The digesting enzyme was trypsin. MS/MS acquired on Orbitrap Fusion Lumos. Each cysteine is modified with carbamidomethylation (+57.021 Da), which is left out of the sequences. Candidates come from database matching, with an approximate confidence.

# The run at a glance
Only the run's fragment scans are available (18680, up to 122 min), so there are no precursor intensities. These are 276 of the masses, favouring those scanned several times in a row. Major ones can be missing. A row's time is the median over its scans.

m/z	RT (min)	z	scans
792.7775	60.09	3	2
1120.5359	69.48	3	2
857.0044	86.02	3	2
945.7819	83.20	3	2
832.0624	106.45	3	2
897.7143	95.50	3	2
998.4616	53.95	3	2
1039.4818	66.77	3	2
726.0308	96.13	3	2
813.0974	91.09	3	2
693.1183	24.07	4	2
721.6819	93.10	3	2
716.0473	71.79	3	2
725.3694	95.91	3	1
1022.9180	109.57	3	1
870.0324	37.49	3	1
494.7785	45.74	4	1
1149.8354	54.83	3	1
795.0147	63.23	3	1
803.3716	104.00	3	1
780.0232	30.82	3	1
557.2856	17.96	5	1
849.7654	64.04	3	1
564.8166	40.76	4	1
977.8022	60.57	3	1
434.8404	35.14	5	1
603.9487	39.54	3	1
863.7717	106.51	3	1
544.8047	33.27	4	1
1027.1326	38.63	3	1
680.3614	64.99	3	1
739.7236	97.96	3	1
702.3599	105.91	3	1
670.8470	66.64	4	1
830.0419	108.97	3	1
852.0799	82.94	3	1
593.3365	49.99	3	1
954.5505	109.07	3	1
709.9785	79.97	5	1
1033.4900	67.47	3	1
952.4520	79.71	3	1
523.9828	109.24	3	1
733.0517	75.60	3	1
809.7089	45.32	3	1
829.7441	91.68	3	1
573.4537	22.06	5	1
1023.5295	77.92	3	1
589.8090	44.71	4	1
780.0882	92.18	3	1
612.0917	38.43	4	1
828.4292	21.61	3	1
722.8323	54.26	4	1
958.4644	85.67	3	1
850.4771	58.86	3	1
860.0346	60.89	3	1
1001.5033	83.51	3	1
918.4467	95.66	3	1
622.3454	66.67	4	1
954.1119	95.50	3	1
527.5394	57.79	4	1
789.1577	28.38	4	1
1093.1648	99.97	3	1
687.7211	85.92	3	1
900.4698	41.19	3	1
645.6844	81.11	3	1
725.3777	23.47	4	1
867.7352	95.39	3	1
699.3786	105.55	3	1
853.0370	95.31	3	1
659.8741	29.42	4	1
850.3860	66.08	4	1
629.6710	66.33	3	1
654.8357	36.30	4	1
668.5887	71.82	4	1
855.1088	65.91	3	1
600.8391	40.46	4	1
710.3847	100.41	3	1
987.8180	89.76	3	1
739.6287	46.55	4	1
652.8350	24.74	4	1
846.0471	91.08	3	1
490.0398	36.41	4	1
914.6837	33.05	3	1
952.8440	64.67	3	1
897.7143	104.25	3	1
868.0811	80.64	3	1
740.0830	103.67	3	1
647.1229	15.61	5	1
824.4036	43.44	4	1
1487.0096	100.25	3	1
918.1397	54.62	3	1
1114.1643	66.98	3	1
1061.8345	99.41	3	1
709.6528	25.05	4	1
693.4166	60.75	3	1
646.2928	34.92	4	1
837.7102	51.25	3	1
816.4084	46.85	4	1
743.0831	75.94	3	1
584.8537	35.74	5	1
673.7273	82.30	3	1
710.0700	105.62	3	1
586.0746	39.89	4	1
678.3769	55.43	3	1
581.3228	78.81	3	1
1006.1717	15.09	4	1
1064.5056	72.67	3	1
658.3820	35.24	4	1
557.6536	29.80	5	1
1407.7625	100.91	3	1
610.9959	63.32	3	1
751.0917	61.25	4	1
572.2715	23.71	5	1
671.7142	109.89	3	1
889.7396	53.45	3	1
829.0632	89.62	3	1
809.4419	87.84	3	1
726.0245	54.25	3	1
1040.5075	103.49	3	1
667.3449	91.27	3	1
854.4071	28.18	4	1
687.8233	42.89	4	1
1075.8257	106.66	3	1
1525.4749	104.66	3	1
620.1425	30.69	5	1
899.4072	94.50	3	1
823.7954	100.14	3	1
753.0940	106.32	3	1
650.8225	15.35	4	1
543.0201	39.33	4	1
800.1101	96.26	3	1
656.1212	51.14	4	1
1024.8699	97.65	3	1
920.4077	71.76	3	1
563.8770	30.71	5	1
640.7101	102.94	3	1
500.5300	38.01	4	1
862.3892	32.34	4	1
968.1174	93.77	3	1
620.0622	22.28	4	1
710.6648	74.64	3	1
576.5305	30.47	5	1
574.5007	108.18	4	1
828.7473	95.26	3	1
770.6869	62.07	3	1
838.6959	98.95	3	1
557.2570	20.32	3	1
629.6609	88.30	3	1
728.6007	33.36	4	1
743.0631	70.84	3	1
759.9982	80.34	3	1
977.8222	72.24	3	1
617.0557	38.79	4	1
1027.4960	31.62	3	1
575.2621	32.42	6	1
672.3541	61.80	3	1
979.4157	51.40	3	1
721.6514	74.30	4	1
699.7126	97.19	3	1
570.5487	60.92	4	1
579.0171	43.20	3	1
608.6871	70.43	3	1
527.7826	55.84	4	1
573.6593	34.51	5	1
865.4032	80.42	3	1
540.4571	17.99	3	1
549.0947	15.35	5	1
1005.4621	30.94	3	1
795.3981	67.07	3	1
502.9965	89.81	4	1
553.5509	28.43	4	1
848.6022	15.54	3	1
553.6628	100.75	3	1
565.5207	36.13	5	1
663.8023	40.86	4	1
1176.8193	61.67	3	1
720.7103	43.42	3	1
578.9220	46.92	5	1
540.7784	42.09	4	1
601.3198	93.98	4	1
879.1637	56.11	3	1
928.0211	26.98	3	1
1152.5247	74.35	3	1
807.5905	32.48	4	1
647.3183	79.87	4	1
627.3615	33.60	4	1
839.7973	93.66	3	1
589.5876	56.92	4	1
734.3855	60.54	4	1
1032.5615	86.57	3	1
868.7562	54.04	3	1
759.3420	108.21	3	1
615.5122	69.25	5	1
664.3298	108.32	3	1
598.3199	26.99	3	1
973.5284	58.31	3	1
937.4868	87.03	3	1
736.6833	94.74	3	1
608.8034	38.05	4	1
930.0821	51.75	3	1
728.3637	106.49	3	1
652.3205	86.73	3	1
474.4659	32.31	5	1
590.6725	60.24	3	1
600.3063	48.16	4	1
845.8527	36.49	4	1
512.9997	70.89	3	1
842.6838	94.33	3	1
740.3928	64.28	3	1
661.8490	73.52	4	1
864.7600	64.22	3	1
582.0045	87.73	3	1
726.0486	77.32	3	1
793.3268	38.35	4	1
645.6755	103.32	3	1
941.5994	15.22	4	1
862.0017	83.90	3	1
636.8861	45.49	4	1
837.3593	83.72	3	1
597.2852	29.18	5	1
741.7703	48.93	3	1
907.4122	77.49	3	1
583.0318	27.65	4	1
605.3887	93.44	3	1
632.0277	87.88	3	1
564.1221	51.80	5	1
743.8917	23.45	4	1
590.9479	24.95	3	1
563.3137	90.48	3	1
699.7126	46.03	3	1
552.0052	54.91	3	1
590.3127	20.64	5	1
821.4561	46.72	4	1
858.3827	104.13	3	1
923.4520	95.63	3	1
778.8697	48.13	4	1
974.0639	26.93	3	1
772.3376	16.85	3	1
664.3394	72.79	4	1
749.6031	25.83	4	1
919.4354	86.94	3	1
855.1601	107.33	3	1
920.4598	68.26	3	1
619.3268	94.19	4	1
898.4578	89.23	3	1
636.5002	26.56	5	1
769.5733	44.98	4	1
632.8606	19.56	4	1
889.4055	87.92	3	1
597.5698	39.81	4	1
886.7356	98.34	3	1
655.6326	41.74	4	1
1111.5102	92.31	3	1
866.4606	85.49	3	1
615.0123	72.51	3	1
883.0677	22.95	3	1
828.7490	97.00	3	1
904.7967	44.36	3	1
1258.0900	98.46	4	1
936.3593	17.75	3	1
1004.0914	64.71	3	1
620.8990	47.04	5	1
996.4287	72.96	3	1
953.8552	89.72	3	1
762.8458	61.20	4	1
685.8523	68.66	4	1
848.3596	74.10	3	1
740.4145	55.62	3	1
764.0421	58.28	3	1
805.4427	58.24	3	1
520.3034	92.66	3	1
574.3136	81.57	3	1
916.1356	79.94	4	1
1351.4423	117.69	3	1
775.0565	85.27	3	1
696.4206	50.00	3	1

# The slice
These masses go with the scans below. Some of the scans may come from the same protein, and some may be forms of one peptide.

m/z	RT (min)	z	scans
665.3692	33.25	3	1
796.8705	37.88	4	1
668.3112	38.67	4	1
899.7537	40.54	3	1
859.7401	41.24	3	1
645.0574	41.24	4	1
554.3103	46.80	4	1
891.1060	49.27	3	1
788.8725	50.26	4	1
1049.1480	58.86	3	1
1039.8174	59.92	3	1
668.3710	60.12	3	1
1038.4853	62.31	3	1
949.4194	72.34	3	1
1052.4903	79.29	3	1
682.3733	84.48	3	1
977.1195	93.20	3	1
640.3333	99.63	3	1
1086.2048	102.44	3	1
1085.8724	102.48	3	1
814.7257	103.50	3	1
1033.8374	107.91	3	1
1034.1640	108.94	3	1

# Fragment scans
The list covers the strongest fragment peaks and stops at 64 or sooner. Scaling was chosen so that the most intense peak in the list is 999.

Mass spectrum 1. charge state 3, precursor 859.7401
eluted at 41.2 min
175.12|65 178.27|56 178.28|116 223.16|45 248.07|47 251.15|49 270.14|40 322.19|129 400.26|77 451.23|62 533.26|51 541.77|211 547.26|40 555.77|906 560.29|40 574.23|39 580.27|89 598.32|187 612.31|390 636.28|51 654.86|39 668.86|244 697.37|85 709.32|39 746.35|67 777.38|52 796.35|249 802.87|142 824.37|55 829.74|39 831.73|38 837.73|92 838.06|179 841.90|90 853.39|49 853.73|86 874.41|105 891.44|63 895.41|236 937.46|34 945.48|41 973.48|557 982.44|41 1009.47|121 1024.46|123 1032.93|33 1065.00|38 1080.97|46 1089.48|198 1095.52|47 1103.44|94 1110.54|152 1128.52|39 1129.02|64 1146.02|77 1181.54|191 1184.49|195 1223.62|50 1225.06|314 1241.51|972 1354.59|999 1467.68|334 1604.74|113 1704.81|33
Interpretation: KSALCGEQVHILGCEVSEEEFR, 99%
Peak identities: y1 = 175.12 | internal HI-CO = 223.16 | internal HI = 251.15 | b3-NH3 = 270.14 | y2 = 322.19 | b4 = 400.26 | y3 = 451.23 | b10-NH3(2+) = 547.26 | b10(2+) = 555.77 | b5 = 560.29 | y4 = 580.27 | b11(2+) = 612.31 | b12(2+) = 668.86 | b13(2+) = 697.37 | y5 = 709.32 | b7 = 746.35 | b14(2+) = 777.38 | y6 = 796.35 | y13(2+) = 802.87 | b15(2+) = 841.90 | p-H2O(3+) = 853.73 | b8 = 874.41 | b16(2+) = 891.44 | y7 = 895.41 | a9 = 945.48 | b9 = 973.48 | y17(2+) = 1009.47 | y8 = 1024.46 | y18-NH3(2+) = 1080.97 | y18(2+) = 1089.48 | b10 = 1110.54 | b20(2+) = 1128.52 | b20(2+)+i = 1129.02 | y19(2+) = 1146.02 | y20(2+) = 1181.54 | y9 = 1184.49 | b11 = 1223.62 | y21(2+) = 1225.06 | y10 = 1241.51 | y11 = 1354.59 | y12 = 1467.68 | y13 = 1604.74

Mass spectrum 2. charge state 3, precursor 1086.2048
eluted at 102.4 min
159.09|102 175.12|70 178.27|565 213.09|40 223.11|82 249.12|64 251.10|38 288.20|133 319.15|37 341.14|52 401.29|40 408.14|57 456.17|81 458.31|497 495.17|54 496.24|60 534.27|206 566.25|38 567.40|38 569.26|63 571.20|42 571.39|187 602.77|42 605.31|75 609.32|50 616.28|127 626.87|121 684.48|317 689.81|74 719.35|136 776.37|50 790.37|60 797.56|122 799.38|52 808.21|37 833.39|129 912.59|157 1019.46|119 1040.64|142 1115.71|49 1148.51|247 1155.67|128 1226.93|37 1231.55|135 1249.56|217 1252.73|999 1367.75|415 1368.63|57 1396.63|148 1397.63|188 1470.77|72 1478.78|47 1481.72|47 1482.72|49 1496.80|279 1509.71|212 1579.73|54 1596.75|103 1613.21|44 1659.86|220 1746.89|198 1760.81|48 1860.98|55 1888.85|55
Interpretation: RDYVANGGWETFLSYEDPDQDILIGLLR via the M+1 peak, 99%
Peak identities: imm W = 159.09 | y1 = 175.12 | internal DP = 213.09 | internal SY-CO = 223.11 | internal TF = 249.12 | internal SY = 251.10 | y2 = 288.20 | internal PDQ = 341.14 | y3 = 401.29 | internal YED = 408.14 | internal DPDQ = 456.17 | y4 = 458.31 | internal SYED = 495.17 | b4 = 534.27 | b10-NH3(2+) = 566.25 | internal PDQDI = 569.26 | y5 = 571.39 | b5 = 605.31 | b11-H2O(2+) = 616.28 | y11(2+) = 626.87 | y6 = 684.48 | b12-H2O(2+) = 689.81 | b6 = 719.35 | b7 = 776.37 | y7 = 797.56 | b8 = 833.39 | y8 = 912.59 | b9 = 1019.46 | y9 = 1040.64 | b10 = 1148.51 | y10 = 1155.67 | b11-H2O = 1231.55 | b11 = 1249.56 | y11 = 1252.73 | y12 = 1367.75 | a12 = 1368.63 | b12 = 1396.63 | b12+i = 1397.63 | y13-H2O = 1478.78 | a13 = 1481.72 | a13+i = 1482.72 | y13 = 1496.80 | b13 = 1509.71 | b14-NH3 = 1579.73 | b14 = 1596.75 | y14 = 1659.86 | y15 = 1746.89 | b16 = 1888.85

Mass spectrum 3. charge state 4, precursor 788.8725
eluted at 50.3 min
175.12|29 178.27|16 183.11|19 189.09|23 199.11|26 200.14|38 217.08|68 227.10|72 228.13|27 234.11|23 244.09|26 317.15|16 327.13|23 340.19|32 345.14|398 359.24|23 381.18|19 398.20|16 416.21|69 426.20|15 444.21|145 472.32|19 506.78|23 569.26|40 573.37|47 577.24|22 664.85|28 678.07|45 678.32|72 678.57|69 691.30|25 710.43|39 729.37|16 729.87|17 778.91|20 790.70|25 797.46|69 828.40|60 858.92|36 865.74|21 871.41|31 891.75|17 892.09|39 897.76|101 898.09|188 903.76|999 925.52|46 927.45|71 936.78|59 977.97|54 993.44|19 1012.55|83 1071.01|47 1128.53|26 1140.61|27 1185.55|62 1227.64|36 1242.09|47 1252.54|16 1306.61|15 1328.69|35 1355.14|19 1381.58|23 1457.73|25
Interpretation: TDQVPEINDWTHCVETSQSQSHTLAIR, 99%
Peak identities: y1 = 175.12 | a2 = 189.09 | internal PE-CO = 199.11 | internal QV-CO = 200.14 | b2 = 217.08 | internal PE = 227.10 | internal QV = 228.13 | internal DQ = 244.09 | a3 = 317.15 | b3-H2O = 327.13 | internal PEI = 340.19 | b3 = 345.14 | y3 = 359.24 | a4 = 416.21 | b4-H2O = 426.20 | b4 = 444.21 | y4 = 472.32 | y9(2+) = 506.78 | internal PEIND = 569.26 | y5 = 573.37 | y12(2+) = 664.85 | y6 = 710.43 | y13(2+) = 729.37 | y13(2+)+i = 729.87 | y14(2+) = 778.91 | y20(3+) = 790.70 | y7 = 797.46 | y21(3+) = 828.40 | y15(2+) = 858.92 | y22(3+) = 871.41 | y23(3+) = 903.76 | y8 = 925.52 | y16(2+) = 927.45 | y24(3+) = 936.78 | y17(2+) = 977.97 | y9 = 1012.55 | y18(2+) = 1071.01 | y19(2+) = 1128.53 | y10 = 1140.61 | y20(2+) = 1185.55 | y11 = 1227.64 | y21(2+) = 1242.09 | y22(2+) = 1306.61 | y12 = 1328.69 | y23(2+) = 1355.14 | y13 = 1457.73

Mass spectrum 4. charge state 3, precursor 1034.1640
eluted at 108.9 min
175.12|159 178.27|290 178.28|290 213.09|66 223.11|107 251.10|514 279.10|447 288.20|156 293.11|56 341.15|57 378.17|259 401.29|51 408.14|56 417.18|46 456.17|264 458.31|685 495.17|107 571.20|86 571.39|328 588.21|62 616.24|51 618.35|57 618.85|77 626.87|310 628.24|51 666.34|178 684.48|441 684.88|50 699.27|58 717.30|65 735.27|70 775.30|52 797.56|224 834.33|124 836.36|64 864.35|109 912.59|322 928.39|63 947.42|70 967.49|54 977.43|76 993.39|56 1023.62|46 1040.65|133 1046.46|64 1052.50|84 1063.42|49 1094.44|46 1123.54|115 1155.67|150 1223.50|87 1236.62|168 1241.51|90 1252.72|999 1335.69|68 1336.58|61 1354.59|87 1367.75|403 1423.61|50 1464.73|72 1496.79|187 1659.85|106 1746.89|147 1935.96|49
Interpretation: DYVAN(+0.98)GGWETFLSYEDPDQDILIGLLR, 90%
Peak identities: y1 = 175.12 | internal DP = 213.09 | a2 = 251.10 | b2 = 279.10 | y2 = 288.20 | internal YE = 293.11 | internal PDQ = 341.15 | b3 = 378.17 | y3 = 401.29 | internal YED = 408.14 | internal WET = 417.18 | internal DPDQ = 456.17 | y4 = 458.31 | internal SYED = 495.17 | y5 = 571.39 | y11-NH3(2+) = 618.35 | y11-NH3(2+)+i = 618.85 | y11(2+) = 626.87 | y6 = 684.48 | y7 = 797.56 | a8 = 836.36 | b8 = 864.35 | y8 = 912.59 | b9 = 993.39 | y9-NH3 = 1023.62 | y9 = 1040.65 | b10 = 1094.44 | y10 = 1155.67 | b11-H2O = 1223.50 | b11 = 1241.51 | y11 = 1252.72 | b12-H2O = 1336.58 | b12 = 1354.59 | y12 = 1367.75 | b13-H2O = 1423.61 | y13 = 1496.79 | y14 = 1659.85 | y15 = 1746.89

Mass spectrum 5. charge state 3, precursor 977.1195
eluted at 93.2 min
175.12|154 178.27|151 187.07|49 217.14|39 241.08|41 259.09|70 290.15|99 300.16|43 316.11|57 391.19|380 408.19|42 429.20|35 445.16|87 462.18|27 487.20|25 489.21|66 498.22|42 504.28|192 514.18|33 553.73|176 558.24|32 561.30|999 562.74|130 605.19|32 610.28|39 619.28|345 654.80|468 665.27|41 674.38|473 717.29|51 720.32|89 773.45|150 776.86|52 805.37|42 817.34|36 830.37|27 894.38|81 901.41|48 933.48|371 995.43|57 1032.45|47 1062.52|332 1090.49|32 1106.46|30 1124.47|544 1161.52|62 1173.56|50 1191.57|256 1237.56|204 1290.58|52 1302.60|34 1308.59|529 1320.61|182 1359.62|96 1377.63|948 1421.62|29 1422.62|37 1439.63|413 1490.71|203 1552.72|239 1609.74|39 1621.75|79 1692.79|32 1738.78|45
Interpretation: FPYPCTQTELAMIGEEECVLGLTDR, 75%; or PFYPCTQTELAMIGEEECVLGLTDR, 25%
The peaks leave doubt about the order of one residue pair.
Peak identities under the best match: y1 = 175.12 | internal GE = 187.07 | a2 = 217.14 | internal EE-H2O = 241.08 | internal EE = 259.09 | y2 = 290.15 | internal IGE = 300.16 | internal GEE = 316.11 | y3 = 391.19 | b3 = 408.19 | internal IGEE = 429.20 | internal GEEE = 445.16 | internal PCTQ = 487.20 | y4 = 504.28 | y5 = 561.30 | b5 = 665.27 | y6 = 674.38 | internal PCTQTE = 717.29 | y7 = 773.45 | b7 = 894.38 | y8 = 933.48 | b8 = 995.43 | y9 = 1062.52 | b9-H2O = 1106.46 | b9 = 1124.47 | y10-H2O = 1173.56 | y10 = 1191.57 | b10 = 1237.56 | b11-H2O = 1290.58 | y11-H2O = 1302.60 | b11 = 1308.59 | y11 = 1320.61 | y12-H2O = 1359.62 | y12 = 1377.63 | b12-H2O = 1421.62 | b12-H2O+i = 1422.62 | b12 = 1439.63 | y13 = 1490.71 | b13 = 1552.72 | b14 = 1609.74 | y14 = 1621.75 | y15 = 1692.79 | b15 = 1738.78

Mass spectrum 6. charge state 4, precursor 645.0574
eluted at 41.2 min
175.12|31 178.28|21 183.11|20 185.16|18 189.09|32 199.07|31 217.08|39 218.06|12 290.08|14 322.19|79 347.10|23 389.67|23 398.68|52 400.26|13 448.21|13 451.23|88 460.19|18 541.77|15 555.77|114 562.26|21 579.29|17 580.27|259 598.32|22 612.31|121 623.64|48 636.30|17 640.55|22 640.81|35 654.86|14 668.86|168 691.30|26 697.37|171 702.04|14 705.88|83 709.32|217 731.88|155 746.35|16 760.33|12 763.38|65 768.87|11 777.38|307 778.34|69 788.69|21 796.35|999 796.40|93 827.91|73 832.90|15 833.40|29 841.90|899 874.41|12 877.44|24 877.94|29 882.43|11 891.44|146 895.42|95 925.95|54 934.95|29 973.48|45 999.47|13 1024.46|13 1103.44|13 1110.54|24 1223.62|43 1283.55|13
Same neutral mass as scan 1, at another charge and at about the same time. Shared peaks include scan 1's y1, y2, y3, y4, y5, y6, y7 and y8.
Interpretation: KSALCGEQVHILGCEVSEEEFR, 99%
Peak identities: y1 = 175.12 | internal SE-CO = 189.09 | internal SE-H2O = 199.07 | internal SE = 217.08 | internal CG = 218.06 | internal CE = 290.08 | y2 = 322.19 | internal CGE = 347.10 | y6-H2O(2+) = 389.67 | y6(2+) = 398.68 | b4 = 400.26 | y7(2+) = 448.21 | y3 = 451.23 | internal LCGE = 460.19 | b10(2+) = 555.77 | y4-H2O = 562.26 | y4 = 580.27 | b11(2+) = 612.31 | b17(3+) = 623.64 | p-H2O(4+) = 640.55 | p-NH3(4+) = 640.81 | b12(2+) = 668.86 | y5-H2O = 691.30 | b13(2+) = 697.37 | y5 = 709.32 | b7 = 746.35 | b14-NH3(2+) = 768.87 | b14(2+) = 777.38 | y6-H2O = 778.34 | y6 = 796.35 | b15-H2O(2+) = 832.90 | b15-NH3(2+) = 833.40 | b15(2+) = 841.90 | b8 = 874.41 | b16-H2O(2+) = 882.43 | b16(2+) = 891.44 | y7 = 895.42 | b17-H2O(2+) = 925.95 | b17(2+) = 934.95 | b9 = 973.48 | b18(2+) = 999.47 | y8 = 1024.46 | b10 = 1110.54 | b11 = 1223.62

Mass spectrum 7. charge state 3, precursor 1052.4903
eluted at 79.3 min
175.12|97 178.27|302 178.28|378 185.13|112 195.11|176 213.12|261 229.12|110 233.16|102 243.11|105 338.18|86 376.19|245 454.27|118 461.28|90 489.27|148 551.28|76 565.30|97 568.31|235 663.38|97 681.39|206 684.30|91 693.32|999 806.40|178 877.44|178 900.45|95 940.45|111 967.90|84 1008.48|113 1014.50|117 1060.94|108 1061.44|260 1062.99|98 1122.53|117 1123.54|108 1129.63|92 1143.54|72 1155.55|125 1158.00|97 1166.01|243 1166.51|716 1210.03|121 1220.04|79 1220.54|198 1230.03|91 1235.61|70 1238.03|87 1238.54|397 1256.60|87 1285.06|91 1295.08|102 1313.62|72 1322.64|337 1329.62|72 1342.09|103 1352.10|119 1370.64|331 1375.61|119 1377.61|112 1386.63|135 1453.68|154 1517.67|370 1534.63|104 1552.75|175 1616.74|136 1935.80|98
Interpretation: (+42.01)-IGIQNLGSPLWGDDICCAENGGNSHSLTK, 35%; or another sequence or form, 65%
Peak identities: a2 = 185.13 | b2-H2O = 195.11 | b2 = 213.12 | internal HSL = 338.18 | b4 = 454.27 | b5-NH3 = 551.28 | b5 = 568.31 | b6-H2O = 663.38 | b6 = 681.39 | internal PLWGDD = 684.30 | y9 = 900.45 | y18(2+) = 967.90 | y10 = 1014.50 | y19(2+) = 1060.94 | y19(2+)+i = 1061.44 | y11 = 1143.54 | y21(2+) = 1166.01 | y23(2+) = 1238.03 | y14 = 1534.63

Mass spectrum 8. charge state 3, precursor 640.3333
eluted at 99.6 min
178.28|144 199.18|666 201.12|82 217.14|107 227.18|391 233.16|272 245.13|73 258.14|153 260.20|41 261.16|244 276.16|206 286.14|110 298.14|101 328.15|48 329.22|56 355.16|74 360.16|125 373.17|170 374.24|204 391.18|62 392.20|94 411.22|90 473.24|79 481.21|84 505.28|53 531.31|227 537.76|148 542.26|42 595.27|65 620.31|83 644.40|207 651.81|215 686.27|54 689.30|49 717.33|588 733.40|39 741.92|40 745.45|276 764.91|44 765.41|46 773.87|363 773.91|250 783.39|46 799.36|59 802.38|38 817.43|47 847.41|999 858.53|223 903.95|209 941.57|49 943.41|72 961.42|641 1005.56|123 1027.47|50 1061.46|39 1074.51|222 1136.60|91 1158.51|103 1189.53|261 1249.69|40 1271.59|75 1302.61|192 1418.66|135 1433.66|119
Interpretation: GDLSPAELMM(+15.99)LTIGDVIK, 98%
Peak identities: a3 = 258.14 | y2 = 260.20 | b3 = 286.14 | internal PAE = 298.14 | b4-H2O = 355.16 | b4 = 373.17 | internal PAEL = 411.22 | y5 = 531.31 | internal PAELM = 542.26 | y6 = 644.40 | internal PAELMM(+15.99) = 689.30 | y14-CH4SO(2+) = 741.92 | y7 = 745.45 | y14-H2O(2+) = 764.91 | y14-H2O(2+)+i = 765.41 | y14(2+) = 773.91 | b8 = 783.39 | y15(2+) = 817.43 | y8 = 858.53 | y9-CH4SO = 941.57 | y9 = 1005.56 | b10 = 1061.46 | y10 = 1136.60 | y11 = 1249.69

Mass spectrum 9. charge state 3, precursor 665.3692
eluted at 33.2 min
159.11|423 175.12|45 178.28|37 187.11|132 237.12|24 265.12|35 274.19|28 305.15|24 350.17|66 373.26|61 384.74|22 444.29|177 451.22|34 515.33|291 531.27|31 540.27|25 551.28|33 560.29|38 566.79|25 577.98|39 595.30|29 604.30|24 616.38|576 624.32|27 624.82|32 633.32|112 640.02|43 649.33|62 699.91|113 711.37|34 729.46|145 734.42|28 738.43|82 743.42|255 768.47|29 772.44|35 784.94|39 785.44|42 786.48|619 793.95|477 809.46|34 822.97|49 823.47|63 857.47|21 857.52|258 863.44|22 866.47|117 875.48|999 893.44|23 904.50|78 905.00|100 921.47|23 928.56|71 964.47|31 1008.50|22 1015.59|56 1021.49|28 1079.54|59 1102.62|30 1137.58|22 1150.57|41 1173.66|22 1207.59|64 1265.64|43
Interpretation: not identified

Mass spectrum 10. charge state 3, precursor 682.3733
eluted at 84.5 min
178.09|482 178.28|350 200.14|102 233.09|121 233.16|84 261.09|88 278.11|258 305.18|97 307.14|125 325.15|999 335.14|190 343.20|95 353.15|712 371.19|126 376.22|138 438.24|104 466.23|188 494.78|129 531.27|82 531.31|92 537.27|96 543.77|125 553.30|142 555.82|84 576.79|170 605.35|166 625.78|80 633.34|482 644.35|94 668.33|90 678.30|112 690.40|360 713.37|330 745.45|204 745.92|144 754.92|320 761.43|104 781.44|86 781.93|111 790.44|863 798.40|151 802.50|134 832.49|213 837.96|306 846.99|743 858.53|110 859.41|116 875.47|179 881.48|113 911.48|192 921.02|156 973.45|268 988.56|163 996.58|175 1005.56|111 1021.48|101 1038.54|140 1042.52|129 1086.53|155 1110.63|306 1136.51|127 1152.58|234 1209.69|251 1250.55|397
Interpretation: (+42.01)-YFLAEGIVNGHTLLVASAK, 70%; or another sequence or form, 30%
Peak identities: a1 = 178.09 | y2-H2O = 200.14 | y3 = 305.18 | a2 = 325.15 | b2-H2O = 335.14 | b2 = 353.15 | internal LAEG = 371.19 | y4 = 376.22 | a3 = 438.24 | b3 = 466.23 | b4 = 537.27 | y11(2+) = 555.82 | y12(2+) = 605.35 | y14(2+) = 690.40 | y15-H2O(2+) = 745.92 | y15(2+) = 754.92 | y16-H2O(2+) = 781.44 | y16-NH3(2+) = 781.93 | y16(2+) = 790.44 | y8 = 802.50 | y17(2+) = 846.99 | y10 = 996.58 | y11 = 1110.63 | y12 = 1209.69

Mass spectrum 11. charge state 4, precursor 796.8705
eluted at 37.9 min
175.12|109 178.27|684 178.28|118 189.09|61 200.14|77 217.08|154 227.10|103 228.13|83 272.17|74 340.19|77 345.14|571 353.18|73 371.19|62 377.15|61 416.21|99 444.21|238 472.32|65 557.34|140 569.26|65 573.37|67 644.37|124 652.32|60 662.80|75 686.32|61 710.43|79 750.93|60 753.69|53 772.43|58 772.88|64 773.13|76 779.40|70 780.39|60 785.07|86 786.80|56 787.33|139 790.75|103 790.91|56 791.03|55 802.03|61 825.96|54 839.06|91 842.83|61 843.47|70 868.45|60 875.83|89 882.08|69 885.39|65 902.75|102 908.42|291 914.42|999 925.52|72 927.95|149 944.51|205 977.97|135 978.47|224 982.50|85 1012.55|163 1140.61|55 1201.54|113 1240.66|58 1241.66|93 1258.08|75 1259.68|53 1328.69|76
Relative to scan 3, the neutral mass is about 31.99 Da heavier. The peaks in common include scan 3's y4, y5, y6, y8, y9, y10, y12 and y17(2+). Moved by the same mass, divided by the ion's charge: that scan's y20(2+) to 1201.54, y21(2+) to 1258.08, y21(3+) to 839.06, y22(3+) to 882.08, y23(3+) to 914.42.
Interpretation: TDQVPEINDW(+31.99)THCVETSQSQSHTLAIR, 85%; or another sequence or form, 15%
Peak identities: y1 = 175.12 | a2 = 189.09 | internal QV-CO = 200.14 | b2 = 217.08 | internal PE = 227.10 | internal QV = 228.13 | internal PEI = 340.19 | b3 = 345.14 | a4 = 416.21 | b4 = 444.21 | y4 = 472.32 | internal PEIND = 569.26 | y5 = 573.37 | y17(3+) = 652.32 | y6 = 710.43 | internal PEINDW(+31.99) = 787.33 | y21(3+) = 839.06 | y22(3+) = 882.08 | y23(3+) = 914.42 | y8 = 925.52 | y17(2+) = 977.97 | y17(2+)+i = 978.47 | y9 = 1012.55 | y10 = 1140.61 | y20(2+) = 1201.54 | y21(2+) = 1258.08 | y12 = 1328.69

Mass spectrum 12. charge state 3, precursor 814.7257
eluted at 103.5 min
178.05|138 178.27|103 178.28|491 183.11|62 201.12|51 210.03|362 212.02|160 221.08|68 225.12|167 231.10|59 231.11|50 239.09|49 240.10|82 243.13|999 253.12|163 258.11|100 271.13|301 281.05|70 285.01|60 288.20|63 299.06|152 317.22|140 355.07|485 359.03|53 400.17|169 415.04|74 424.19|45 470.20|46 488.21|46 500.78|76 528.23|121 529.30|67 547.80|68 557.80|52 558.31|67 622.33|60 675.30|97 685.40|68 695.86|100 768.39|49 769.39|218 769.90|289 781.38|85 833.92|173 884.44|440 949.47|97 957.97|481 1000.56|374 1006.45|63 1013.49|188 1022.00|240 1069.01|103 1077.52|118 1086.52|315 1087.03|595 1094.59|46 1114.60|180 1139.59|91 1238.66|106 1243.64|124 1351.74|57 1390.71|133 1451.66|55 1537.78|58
Interpretation: (+42.01)-DIEQFTEFFENPAFRPDGLK, 70%; or another sequence or form, 30%
Peak identities: internal TE = 231.10 | internal EQ-H2O = 240.10 | a2 = 243.13 | b2-H2O = 253.12 | internal EQ = 258.11 | b2 = 271.13 | y3 = 317.22 | b3 = 400.17 | internal EFF = 424.19 | internal FENP = 488.21 | y9(2+) = 500.78 | b4 = 528.23 | y5 = 529.30 | y10(2+) = 557.80 | y10(2+)+i = 558.31 | y11(2+) = 622.33 | b5 = 675.30 | y6 = 685.40 | y12(2+) = 695.86 | y13(2+) = 769.39 | y13(2+)+i = 769.90 | y14(2+) = 833.92 | y15(2+) = 884.44 | y16-NH3(2+) = 949.47 | y16(2+) = 957.97 | y9 = 1000.56 | y17-NH3(2+) = 1013.49 | y17(2+) = 1022.00 | y18-H2O(2+) = 1077.52 | y18(2+) = 1086.52 | y18(2+)+i = 1087.03 | y10 = 1114.60 | y11 = 1243.64 | y12 = 1390.71 | y13 = 1537.78

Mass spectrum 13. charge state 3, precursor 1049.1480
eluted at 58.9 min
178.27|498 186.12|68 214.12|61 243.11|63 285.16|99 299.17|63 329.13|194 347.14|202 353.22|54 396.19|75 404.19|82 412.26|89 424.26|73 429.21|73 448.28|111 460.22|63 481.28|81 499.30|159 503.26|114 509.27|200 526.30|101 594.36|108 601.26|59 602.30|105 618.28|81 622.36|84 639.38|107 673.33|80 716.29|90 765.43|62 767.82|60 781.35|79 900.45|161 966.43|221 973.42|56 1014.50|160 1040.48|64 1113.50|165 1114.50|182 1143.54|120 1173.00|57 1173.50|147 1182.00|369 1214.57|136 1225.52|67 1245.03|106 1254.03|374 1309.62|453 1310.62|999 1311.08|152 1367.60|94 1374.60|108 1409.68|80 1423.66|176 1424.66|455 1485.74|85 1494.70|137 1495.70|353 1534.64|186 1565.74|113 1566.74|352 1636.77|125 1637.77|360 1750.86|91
Interpretation: IGIQNLGSPLW(+31.99)GDDICCAENGGNSHSLTK, 35%; or another sequence or form, 65%
Peak identities: internal NLG = 285.16 | internal GIQ = 299.17 | b4 = 412.26 | internal PLW(+31.99) = 429.21 | y4 = 448.28 | b5-NH3 = 509.27 | b5 = 526.30 | internal PLW(+31.99)GD = 601.26 | b6-NH3 = 622.36 | b6 = 639.38 | internal PLW(+31.99)GDD = 716.29 | b8-H2O = 765.43 | y14(2+) = 767.82 | y9 = 900.45 | y10 = 1014.50 | y11 = 1143.54 | y21-H2O(2+) = 1173.00 | y21-NH3(2+) = 1173.50 | y21(2+) = 1182.00 | y12 = 1214.57 | y22(2+) = 1225.52 | y23-H2O(2+) = 1245.03 | y23(2+) = 1254.03 | y25(2+) = 1367.60 | y13 = 1374.60 | y14 = 1534.64

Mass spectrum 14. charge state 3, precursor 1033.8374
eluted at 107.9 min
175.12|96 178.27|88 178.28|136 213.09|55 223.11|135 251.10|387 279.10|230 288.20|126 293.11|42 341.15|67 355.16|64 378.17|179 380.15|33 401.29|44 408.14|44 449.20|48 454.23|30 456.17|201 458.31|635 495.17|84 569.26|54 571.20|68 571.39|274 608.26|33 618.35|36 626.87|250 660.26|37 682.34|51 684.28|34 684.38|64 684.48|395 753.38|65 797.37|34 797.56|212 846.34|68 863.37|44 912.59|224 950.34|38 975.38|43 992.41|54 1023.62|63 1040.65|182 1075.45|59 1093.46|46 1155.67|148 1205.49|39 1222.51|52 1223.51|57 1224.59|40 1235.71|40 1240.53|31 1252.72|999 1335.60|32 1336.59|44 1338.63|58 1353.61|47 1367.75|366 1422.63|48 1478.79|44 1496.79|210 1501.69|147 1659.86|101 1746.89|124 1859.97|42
Compared with scan 4, this peptide measures about 0.98 Da lighter. Shared peaks include scan 4's y9, y10, y11, y11(2+), y12, y13, y14 and y15. Shifted by that mass: scan 4's b8 to 863.37, b9 to 992.41, b10 to 1093.46, b11 to 1240.53, b12 to 1353.61.
Interpretation: DYVANGGWETFLSYEDPDQDILIGLLR, 99%
Peak identities: y1 = 175.12 | internal DP = 213.09 | a2 = 251.10 | b2 = 279.10 | y2 = 288.20 | internal YE = 293.11 | internal PDQ = 341.15 | b3 = 378.17 | internal SYE = 380.15 | y3 = 401.29 | internal YED = 408.14 | b4 = 449.20 | internal DPDQ = 456.17 | y4 = 458.31 | internal SYED = 495.17 | internal PDQDI = 569.26 | y5 = 571.39 | y11-NH3(2+) = 618.35 | y11(2+) = 626.87 | b7-NH3 = 660.26 | internal PDQDIL = 682.34 | y12(2+) = 684.38 | y6 = 684.48 | y7 = 797.56 | b8-NH3 = 846.34 | b8 = 863.37 | y8 = 912.59 | b9-NH3 = 975.38 | b9 = 992.41 | y9-NH3 = 1023.62 | y9 = 1040.65 | b10-H2O = 1075.45 | b10 = 1093.46 | y10 = 1155.67 | b11-H2O = 1222.51 | b11-NH3 = 1223.51 | y11-NH3 = 1235.71 | b11 = 1240.53 | y11 = 1252.72 | b12-H2O = 1335.60 | b12-NH3 = 1336.59 | b12 = 1353.61 | y12 = 1367.75 | b13-H2O = 1422.63 | y13-H2O = 1478.79 | y13 = 1496.79 | y14 = 1659.86 | y15 = 1746.89 | y16 = 1859.97

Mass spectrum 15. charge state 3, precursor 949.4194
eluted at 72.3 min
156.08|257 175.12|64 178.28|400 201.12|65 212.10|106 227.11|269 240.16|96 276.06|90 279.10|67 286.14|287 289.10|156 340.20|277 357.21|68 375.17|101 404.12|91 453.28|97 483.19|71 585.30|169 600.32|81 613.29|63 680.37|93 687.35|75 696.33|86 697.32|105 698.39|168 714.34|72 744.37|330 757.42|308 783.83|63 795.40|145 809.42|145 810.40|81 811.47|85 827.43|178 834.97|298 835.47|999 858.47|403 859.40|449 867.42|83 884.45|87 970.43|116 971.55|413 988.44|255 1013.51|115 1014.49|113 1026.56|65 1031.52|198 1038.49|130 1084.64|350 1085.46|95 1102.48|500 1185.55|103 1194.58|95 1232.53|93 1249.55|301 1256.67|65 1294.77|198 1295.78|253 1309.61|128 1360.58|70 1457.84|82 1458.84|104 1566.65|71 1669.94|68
Interpretation: VGEVGGNTLGFYDCQFNEDGSM(+15.99)IIAH, 99%
Peak identities: y1 = 156.08 | y2 = 227.11 | internal DC = 276.06 | internal YD = 279.10 | b3 = 286.14 | internal CQ = 289.10 | y3 = 340.20 | internal DCQ = 404.12 | y4 = 453.28 | internal GFYD = 483.19 | a7 = 585.30 | y5 = 600.32 | b7 = 613.29 | y7-CH4SO = 680.37 | y6 = 687.35 | b8-H2O = 696.33 | b8-NH3 = 697.32 | b8 = 714.34 | y7 = 744.37 | y8-CH4SO = 795.40 | b9-H2O = 809.42 | b9-NH3 = 810.40 | b9 = 827.43 | y8 = 859.40 | b10-NH3 = 867.42 | b10 = 884.45 | y9-H2O = 970.43 | y9 = 988.44 | b11-H2O = 1013.51 | b11-NH3 = 1014.49 | b11 = 1031.52 | y10-CH4SO = 1038.49 | y10-NH3 = 1085.46 | y10 = 1102.48 | y11-CH4SO = 1185.55 | b12 = 1194.58 | y11-NH3 = 1232.53 | y11 = 1249.55 | b13 = 1309.61 | y12-NH3 = 1360.58

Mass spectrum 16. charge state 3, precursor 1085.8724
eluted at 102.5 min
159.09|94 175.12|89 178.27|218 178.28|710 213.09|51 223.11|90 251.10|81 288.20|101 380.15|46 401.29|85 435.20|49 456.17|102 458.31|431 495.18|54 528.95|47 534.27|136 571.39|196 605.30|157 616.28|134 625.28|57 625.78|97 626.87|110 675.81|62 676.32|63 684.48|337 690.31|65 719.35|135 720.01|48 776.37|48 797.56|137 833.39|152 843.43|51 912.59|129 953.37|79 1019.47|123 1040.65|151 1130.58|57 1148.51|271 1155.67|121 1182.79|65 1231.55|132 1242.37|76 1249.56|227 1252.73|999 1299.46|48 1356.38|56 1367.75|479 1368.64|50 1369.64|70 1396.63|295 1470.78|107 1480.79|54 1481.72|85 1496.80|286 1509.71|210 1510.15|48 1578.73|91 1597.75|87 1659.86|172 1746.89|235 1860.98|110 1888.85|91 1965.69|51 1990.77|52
Relative to scan 14, this peptide measures about 156.11 Da heavier. The peaks in common include that scan's y9, y10, y11, y11(2+), y12, y13, y14 and y15. Moved by the same mass: scan 14's b2 to 435.20 (b3 here), b3 to 534.27 (b4 here), b4 to 605.30 (b5 here), b8 to 1019.47 (b9 here), b9 to 1148.51 (b10 here).
Interpretation: RDYVANGGWETFLSYEDPDQDILIGLLR, 99%
Peak identities: imm W = 159.09 | y1 = 175.12 | internal DP = 213.09 | internal SY-CO = 223.11 | internal SY = 251.10 | y2 = 288.20 | internal SYE = 380.15 | y3 = 401.29 | b3 = 435.20 | internal DPDQ = 456.17 | y4 = 458.31 | internal SYED = 495.18 | b4 = 534.27 | y5 = 571.39 | b5 = 605.30 | b11-H2O(2+) = 616.28 | b11(2+) = 625.28 | y11(2+) = 626.87 | y6 = 684.48 | b6 = 719.35 | b7 = 776.37 | y7 = 797.56 | b8 = 833.39 | y8 = 912.59 | b9 = 1019.47 | y9 = 1040.65 | b10 = 1148.51 | y10 = 1155.67 | b11-H2O = 1231.55 | b11 = 1249.56 | y11 = 1252.73 | y12 = 1367.75 | a12 = 1368.64 | a12+i = 1369.64 | b12 = 1396.63 | a13 = 1481.72 | y13 = 1496.80 | b13 = 1509.71 | b14-H2O = 1578.73 | y14 = 1659.86 | y15 = 1746.89 | b16 = 1888.85

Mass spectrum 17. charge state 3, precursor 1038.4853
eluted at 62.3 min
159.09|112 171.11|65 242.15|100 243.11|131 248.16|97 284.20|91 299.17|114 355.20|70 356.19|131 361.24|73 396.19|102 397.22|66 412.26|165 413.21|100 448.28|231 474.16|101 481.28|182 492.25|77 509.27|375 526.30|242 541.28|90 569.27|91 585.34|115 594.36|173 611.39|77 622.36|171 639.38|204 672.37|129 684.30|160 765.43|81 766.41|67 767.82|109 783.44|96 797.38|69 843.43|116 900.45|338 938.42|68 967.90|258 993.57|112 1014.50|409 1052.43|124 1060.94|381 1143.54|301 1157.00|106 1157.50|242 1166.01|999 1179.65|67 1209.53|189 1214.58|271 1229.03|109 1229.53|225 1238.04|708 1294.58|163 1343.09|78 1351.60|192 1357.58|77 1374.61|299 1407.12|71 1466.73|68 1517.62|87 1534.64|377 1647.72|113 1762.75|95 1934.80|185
Interpretation: IGIQNLGSPLWGDDICCAENGGNSHSLTK, 99%
Peak identities: imm W = 159.09 | b2 = 171.11 | internal IQ = 242.15 | internal QN = 243.11 | y2 = 248.16 | b3 = 284.20 | internal GIQ = 299.17 | internal LGSP = 355.20 | internal IQN = 356.19 | y3 = 361.24 | internal PLW = 397.22 | b4 = 412.26 | y8-H2O(2+) = 413.21 | y4 = 448.28 | internal WGDD = 474.16 | b5-NH3 = 509.27 | b5 = 526.30 | internal PLWGD = 569.27 | y5 = 585.34 | a6 = 611.39 | b6-NH3 = 622.36 | b6 = 639.38 | y6 = 672.37 | internal PLWGDD = 684.30 | b8-H2O = 765.43 | b8-NH3 = 766.41 | y14(2+) = 767.82 | b8 = 783.44 | y8 = 843.43 | y9 = 900.45 | y18(2+) = 967.90 | b10 = 993.57 | y10 = 1014.50 | y19-NH3(2+) = 1052.43 | y19(2+) = 1060.94 | y11 = 1143.54 | y21-H2O(2+) = 1157.00 | y21-NH3(2+) = 1157.50 | y21(2+) = 1166.01 | b11 = 1179.65 | y22(2+) = 1209.53 | y12 = 1214.58 | y23-H2O(2+) = 1229.03 | y23-NH3(2+) = 1229.53 | y23(2+) = 1238.04 | y24(2+) = 1294.58 | y25-NH3(2+) = 1343.09 | y25(2+) = 1351.60 | y13-NH3 = 1357.58 | y13 = 1374.61 | y26-NH3(2+) = 1407.12 | b14 = 1466.73 | y14-NH3 = 1517.62 | y14 = 1534.64 | y15 = 1647.72 | y16 = 1762.75 | y18 = 1934.80

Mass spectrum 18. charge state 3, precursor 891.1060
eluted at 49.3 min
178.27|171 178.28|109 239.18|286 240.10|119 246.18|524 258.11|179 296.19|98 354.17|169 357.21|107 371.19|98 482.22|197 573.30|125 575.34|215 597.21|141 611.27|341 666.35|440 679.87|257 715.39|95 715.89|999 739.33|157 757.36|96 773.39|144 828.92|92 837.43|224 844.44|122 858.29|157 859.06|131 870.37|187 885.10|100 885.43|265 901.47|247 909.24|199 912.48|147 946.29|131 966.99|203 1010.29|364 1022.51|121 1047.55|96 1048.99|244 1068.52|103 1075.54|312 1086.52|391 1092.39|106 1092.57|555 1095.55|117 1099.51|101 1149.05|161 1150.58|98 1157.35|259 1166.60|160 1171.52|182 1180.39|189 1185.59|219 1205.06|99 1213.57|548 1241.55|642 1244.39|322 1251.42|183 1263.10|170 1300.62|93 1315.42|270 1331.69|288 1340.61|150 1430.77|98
Interpretation: (-17.03)-QLEQEQMKQDVPSFRPGDTVEVK, 99%
Peak identities: internal EQ-H2O = 240.10 | y2 = 246.18 | internal EQ = 258.11 | b3 = 354.17 | y3-H2O = 357.21 | internal LEQ = 371.19 | b4 = 482.22 | y5 = 575.34 | b5 = 611.27 | y12(2+) = 666.35 | y13(2+) = 715.89 | b6 = 739.33 | y14(2+) = 773.39 | y15-NH3(2+) = 828.92 | y15(2+) = 837.43 | y8 = 844.44 | b7 = 870.37 | p-H2O(3+) = 885.10 | p-NH3(3+) = 885.43 | y16(2+) = 901.47 | y17(2+) = 966.99 | y18-NH3(2+) = 1022.51 | b18(2+) = 1048.99 | y19(2+) = 1095.55 | b19(2+) = 1099.51 | b20(2+) = 1149.05 | y20-H2O(2+) = 1150.58 | b21-NH3(2+) = 1205.06 | b21(2+) = 1213.57 | b10 = 1241.55 | b22(2+) = 1263.10 | y12 = 1331.69 | b11 = 1340.61 | y13 = 1430.77

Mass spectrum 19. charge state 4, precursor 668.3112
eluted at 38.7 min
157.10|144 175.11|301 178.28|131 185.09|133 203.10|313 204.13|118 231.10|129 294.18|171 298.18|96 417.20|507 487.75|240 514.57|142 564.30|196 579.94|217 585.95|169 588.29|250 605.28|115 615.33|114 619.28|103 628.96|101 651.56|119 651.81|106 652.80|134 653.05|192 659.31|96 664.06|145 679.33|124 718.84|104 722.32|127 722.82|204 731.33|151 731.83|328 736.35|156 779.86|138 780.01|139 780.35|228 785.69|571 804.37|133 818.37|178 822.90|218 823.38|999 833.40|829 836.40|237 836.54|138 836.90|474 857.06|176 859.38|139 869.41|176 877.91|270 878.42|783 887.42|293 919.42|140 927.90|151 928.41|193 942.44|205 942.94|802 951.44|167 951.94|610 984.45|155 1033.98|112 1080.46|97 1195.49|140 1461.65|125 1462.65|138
Interpretation: TTLCQVLHAVSHQDSCPGDSSSVGK, 99%
Peak identities: a2 = 175.11 | b2-H2O = 185.09 | b2 = 203.10 | y2 = 204.13 | b3-H2O = 298.18 | y9(2+) = 417.20 | y6 = 564.30 | p-NH3(4+) = 664.06 | y7 = 679.33 | y8 = 736.35 | y22(3+) = 785.69 | y23(3+) = 823.38 | y9 = 833.40 | y24(3+) = 857.06 | y17(2+) = 859.38 | b16(2+) = 919.42 | y18(2+) = 927.90 | y18(2+)+i = 928.41 | y19(2+) = 984.45 | y20(2+) = 1033.98 | y11 = 1080.46 | y12 = 1195.49

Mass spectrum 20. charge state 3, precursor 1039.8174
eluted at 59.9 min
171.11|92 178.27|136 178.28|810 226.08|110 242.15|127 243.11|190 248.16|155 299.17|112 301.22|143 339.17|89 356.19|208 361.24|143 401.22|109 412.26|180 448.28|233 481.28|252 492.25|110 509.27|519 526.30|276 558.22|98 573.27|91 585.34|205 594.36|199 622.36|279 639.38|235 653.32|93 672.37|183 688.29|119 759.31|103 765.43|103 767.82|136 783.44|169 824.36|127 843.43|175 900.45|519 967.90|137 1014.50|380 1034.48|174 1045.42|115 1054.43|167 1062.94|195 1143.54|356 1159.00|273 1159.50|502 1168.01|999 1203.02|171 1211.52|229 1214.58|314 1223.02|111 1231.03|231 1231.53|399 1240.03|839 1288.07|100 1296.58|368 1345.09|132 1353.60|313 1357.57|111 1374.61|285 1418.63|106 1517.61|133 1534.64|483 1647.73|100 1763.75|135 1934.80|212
Against scan 17, the neutral mass is about 4.00 Da heavier. The peaks in common include that scan's y11, y12, y13, y14, y14(2+), y15, y18 and y18(2+). Shifted by that mass, divided by the ion's charge: scan 17's y19(2+) to 1062.94, y21(2+) to 1168.01, y22(2+) to 1211.52, y23(2+) to 1240.03, y24(2+) to 1296.58.
Interpretation: IGIQNLGSPLW(+3.99)GDDICCAENGGNSHSLTK, 90%
Peak identities: b2 = 171.11 | internal IQ = 242.15 | internal QN = 243.11 | y2 = 248.16 | internal GIQ = 299.17 | internal IQN = 356.19 | y3 = 361.24 | internal PLW(+3.99) = 401.22 | b4 = 412.26 | y4 = 448.28 | b5-NH3 = 509.27 | b5 = 526.30 | internal PLW(+3.99)GD = 573.27 | y5 = 585.34 | b6-NH3 = 622.36 | b6 = 639.38 | y6 = 672.37 | internal PLW(+3.99)GDD = 688.29 | y14-NH3(2+) = 759.31 | b8-H2O = 765.43 | y14(2+) = 767.82 | b8 = 783.44 | y15(2+) = 824.36 | y8 = 843.43 | y9 = 900.45 | y18(2+) = 967.90 | y10 = 1014.50 | y19-NH3(2+) = 1054.43 | y19(2+) = 1062.94 | y11 = 1143.54 | y21-H2O(2+) = 1159.00 | y21-NH3(2+) = 1159.50 | y21(2+) = 1168.01 | y22-NH3(2+) = 1203.02 | y22(2+) = 1211.52 | y12 = 1214.58 | y23-H2O(2+) = 1231.03 | y23-NH3(2+) = 1231.53 | y23(2+) = 1240.03 | y24-NH3(2+) = 1288.07 | y24(2+) = 1296.58 | y25-NH3(2+) = 1345.09 | y25(2+) = 1353.60 | y13-NH3 = 1357.57 | y13 = 1374.61 | y14-NH3 = 1517.61 | y14 = 1534.64 | y15 = 1647.73 | y18 = 1934.80

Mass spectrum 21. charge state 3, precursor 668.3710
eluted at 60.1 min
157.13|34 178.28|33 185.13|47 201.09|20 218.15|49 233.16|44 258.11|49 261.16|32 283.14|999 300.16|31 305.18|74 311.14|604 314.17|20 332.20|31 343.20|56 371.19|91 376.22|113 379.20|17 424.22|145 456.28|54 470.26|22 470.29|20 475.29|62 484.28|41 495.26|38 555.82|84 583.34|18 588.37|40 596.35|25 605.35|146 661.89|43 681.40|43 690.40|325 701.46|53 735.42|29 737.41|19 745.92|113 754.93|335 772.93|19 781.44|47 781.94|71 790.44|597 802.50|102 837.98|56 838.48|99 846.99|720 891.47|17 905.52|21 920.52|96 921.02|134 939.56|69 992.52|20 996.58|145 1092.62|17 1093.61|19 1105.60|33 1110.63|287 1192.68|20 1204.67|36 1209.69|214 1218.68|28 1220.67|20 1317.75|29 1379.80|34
Interpretation: YFLAEGIVNGHTLLVASAK, 99%
Peak identities: internal LA-CO = 157.13 | internal LA = 185.13 | internal AE = 201.09 | y2 = 218.15 | internal FL-CO = 233.16 | internal AEG = 258.11 | internal FL = 261.16 | a2 = 283.14 | internal EGI = 300.16 | y3 = 305.18 | b2 = 311.14 | internal LAE = 314.17 | internal FLA = 332.20 | internal LAEG = 371.19 | y4 = 376.22 | b3 = 424.22 | y9(2+) = 470.29 | y5 = 475.29 | b4 = 495.26 | y11(2+) = 555.82 | y6 = 588.37 | y12-H2O(2+) = 596.35 | y12(2+) = 605.35 | y13(2+) = 661.89 | y14-H2O(2+) = 681.40 | y14(2+) = 690.40 | y7 = 701.46 | y15-H2O(2+) = 745.92 | y15(2+) = 754.93 | y16-H2O(2+) = 781.44 | y16-NH3(2+) = 781.94 | y16(2+) = 790.44 | y8 = 802.50 | y17-H2O(2+) = 837.98 | y17-NH3(2+) = 838.48 | y17(2+) = 846.99 | y18(2+) = 920.52 | y18(2+)+i = 921.02 | y9 = 939.56 | y10 = 996.58 | y11-H2O = 1092.62 | y11-NH3 = 1093.61 | y11 = 1110.63 | y12-NH3 = 1192.68 | y12 = 1209.69 | y14 = 1379.80

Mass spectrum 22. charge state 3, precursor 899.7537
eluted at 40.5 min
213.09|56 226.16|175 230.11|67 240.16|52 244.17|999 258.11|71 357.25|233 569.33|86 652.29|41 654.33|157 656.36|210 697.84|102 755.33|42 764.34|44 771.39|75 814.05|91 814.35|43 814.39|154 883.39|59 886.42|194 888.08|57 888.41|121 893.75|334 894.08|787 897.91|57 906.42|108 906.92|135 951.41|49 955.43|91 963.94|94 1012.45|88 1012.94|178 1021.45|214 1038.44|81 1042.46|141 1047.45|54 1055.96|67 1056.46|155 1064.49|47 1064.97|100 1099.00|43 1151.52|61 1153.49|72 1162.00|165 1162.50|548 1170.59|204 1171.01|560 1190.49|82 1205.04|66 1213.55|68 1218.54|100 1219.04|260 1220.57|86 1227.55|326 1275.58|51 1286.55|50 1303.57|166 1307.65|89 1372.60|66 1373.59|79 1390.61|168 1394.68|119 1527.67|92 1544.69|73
Interpretation: not identified

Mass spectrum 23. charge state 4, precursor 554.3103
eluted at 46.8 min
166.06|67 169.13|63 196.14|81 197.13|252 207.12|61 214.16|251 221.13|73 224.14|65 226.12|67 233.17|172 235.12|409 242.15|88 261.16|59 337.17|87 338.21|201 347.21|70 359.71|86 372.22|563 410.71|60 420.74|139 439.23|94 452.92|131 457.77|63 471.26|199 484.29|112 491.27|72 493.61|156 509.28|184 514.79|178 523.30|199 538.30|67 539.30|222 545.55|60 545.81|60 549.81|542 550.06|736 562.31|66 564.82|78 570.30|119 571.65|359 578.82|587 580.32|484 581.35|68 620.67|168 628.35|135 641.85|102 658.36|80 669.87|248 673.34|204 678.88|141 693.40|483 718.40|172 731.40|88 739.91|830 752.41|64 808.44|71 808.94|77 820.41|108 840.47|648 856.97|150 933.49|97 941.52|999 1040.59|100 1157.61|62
Interpretation: QLLFPHPVNQVTFLAHPQK, 99%
Peak identities: internal PV-CO = 169.13 | internal PV = 197.13 | internal PH-CO = 207.12 | a2 = 214.16 | b2-H2O = 224.14 | internal PQ = 226.12 | internal LF-CO = 233.17 | internal PH = 235.12 | b2 = 242.15 | internal LF = 261.16 | b3-NH3 = 338.21 | y6(2+) = 347.21 | b6-H2O(2+) = 359.71 | y3 = 372.22 | y7(2+) = 420.74 | internal PVNQ = 439.23 | b8-H2O(2+) = 457.77 | y8(2+) = 471.26 | b4-H2O = 484.29 | y4-H2O = 491.27 | y13(3+) = 493.61 | y4 = 509.28 | b9-H2O(2+) = 514.79 | internal PVNQV = 538.30 | y14(3+) = 539.30 | p-H2O(4+) = 549.81 | p-NH3(4+) = 550.06 | y15(3+) = 571.65 | b10-H2O(2+) = 578.82 | y5 = 580.32 | b5-H2O = 581.35 | y16(3+) = 620.67 | b11-H2O(2+) = 628.35 | y11(2+) = 641.85 | y17(3+) = 658.36 | internal PHPVNQ = 673.34 | b12-H2O(2+) = 678.88 | y6 = 693.40 | b6-H2O = 718.40 | y13-NH3(2+) = 731.40 | y13(2+) = 739.91 | b13-H2O(2+) = 752.41 | y14(2+) = 808.44 | b14-H2O(2+) = 808.94 | y7 = 840.47 | y15(2+) = 856.97 | y8 = 941.52 | y9 = 1040.59 | b10-NH3 = 1157.61

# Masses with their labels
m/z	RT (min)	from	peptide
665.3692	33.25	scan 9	unknown
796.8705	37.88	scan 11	TDQVPEINDW(+31.99)THCVETSQSQSHTLAIR
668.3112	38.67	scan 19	TTLCQVLHAVSHQDSCPGDSSSVGK
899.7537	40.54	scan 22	unknown
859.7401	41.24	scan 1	KSALCGEQVHILGCEVSEEEFR
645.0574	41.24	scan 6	KSALCGEQVHILGCEVSEEEFR
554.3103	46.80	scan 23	QLLFPHPVNQVTFLAHPQK
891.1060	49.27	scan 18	(-17.03)-QLEQEQMKQDVPSFRPGDTVEVK
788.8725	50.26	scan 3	TDQVPEINDWTHCVETSQSQSHTLAIR
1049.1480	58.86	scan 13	IGIQNLGSPLW(+31.99)GDDICCAENGGNSHSLTK (only a guess)
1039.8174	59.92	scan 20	IGIQNLGSPLW(+3.99)GDDICCAENGGNSHSLTK
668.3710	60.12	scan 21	YFLAEGIVNGHTLLVASAK
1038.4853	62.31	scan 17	IGIQNLGSPLWGDDICCAENGGNSHSLTK
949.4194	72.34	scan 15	VGEVGGNTLGFYDCQFNEDGSM(+15.99)IIAH
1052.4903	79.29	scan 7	(+42.01)-IGIQNLGSPLWGDDICCAENGGNSHSLTK (only a guess)
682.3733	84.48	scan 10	(+42.01)-YFLAEGIVNGHTLLVASAK (uncertain)
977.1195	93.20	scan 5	FPYPCTQTELAMIGEEECVLGLTDR (uncertain)
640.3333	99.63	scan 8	GDLSPAELMM(+15.99)LTIGDVIK
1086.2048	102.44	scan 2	RDYVANGGWETFLSYEDPDQDILIGLLR via the M+1 peak
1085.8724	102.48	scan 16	RDYVANGGWETFLSYEDPDQDILIGLLR
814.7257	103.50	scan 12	(+42.01)-DIEQFTEFFENPAFRPDGLK (uncertain)
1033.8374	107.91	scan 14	DYVANGGWETFLSYEDPDQDILIGLLR
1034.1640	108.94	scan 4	DYVAN(+0.98)GGWETFLSYEDPDQDILIGLLR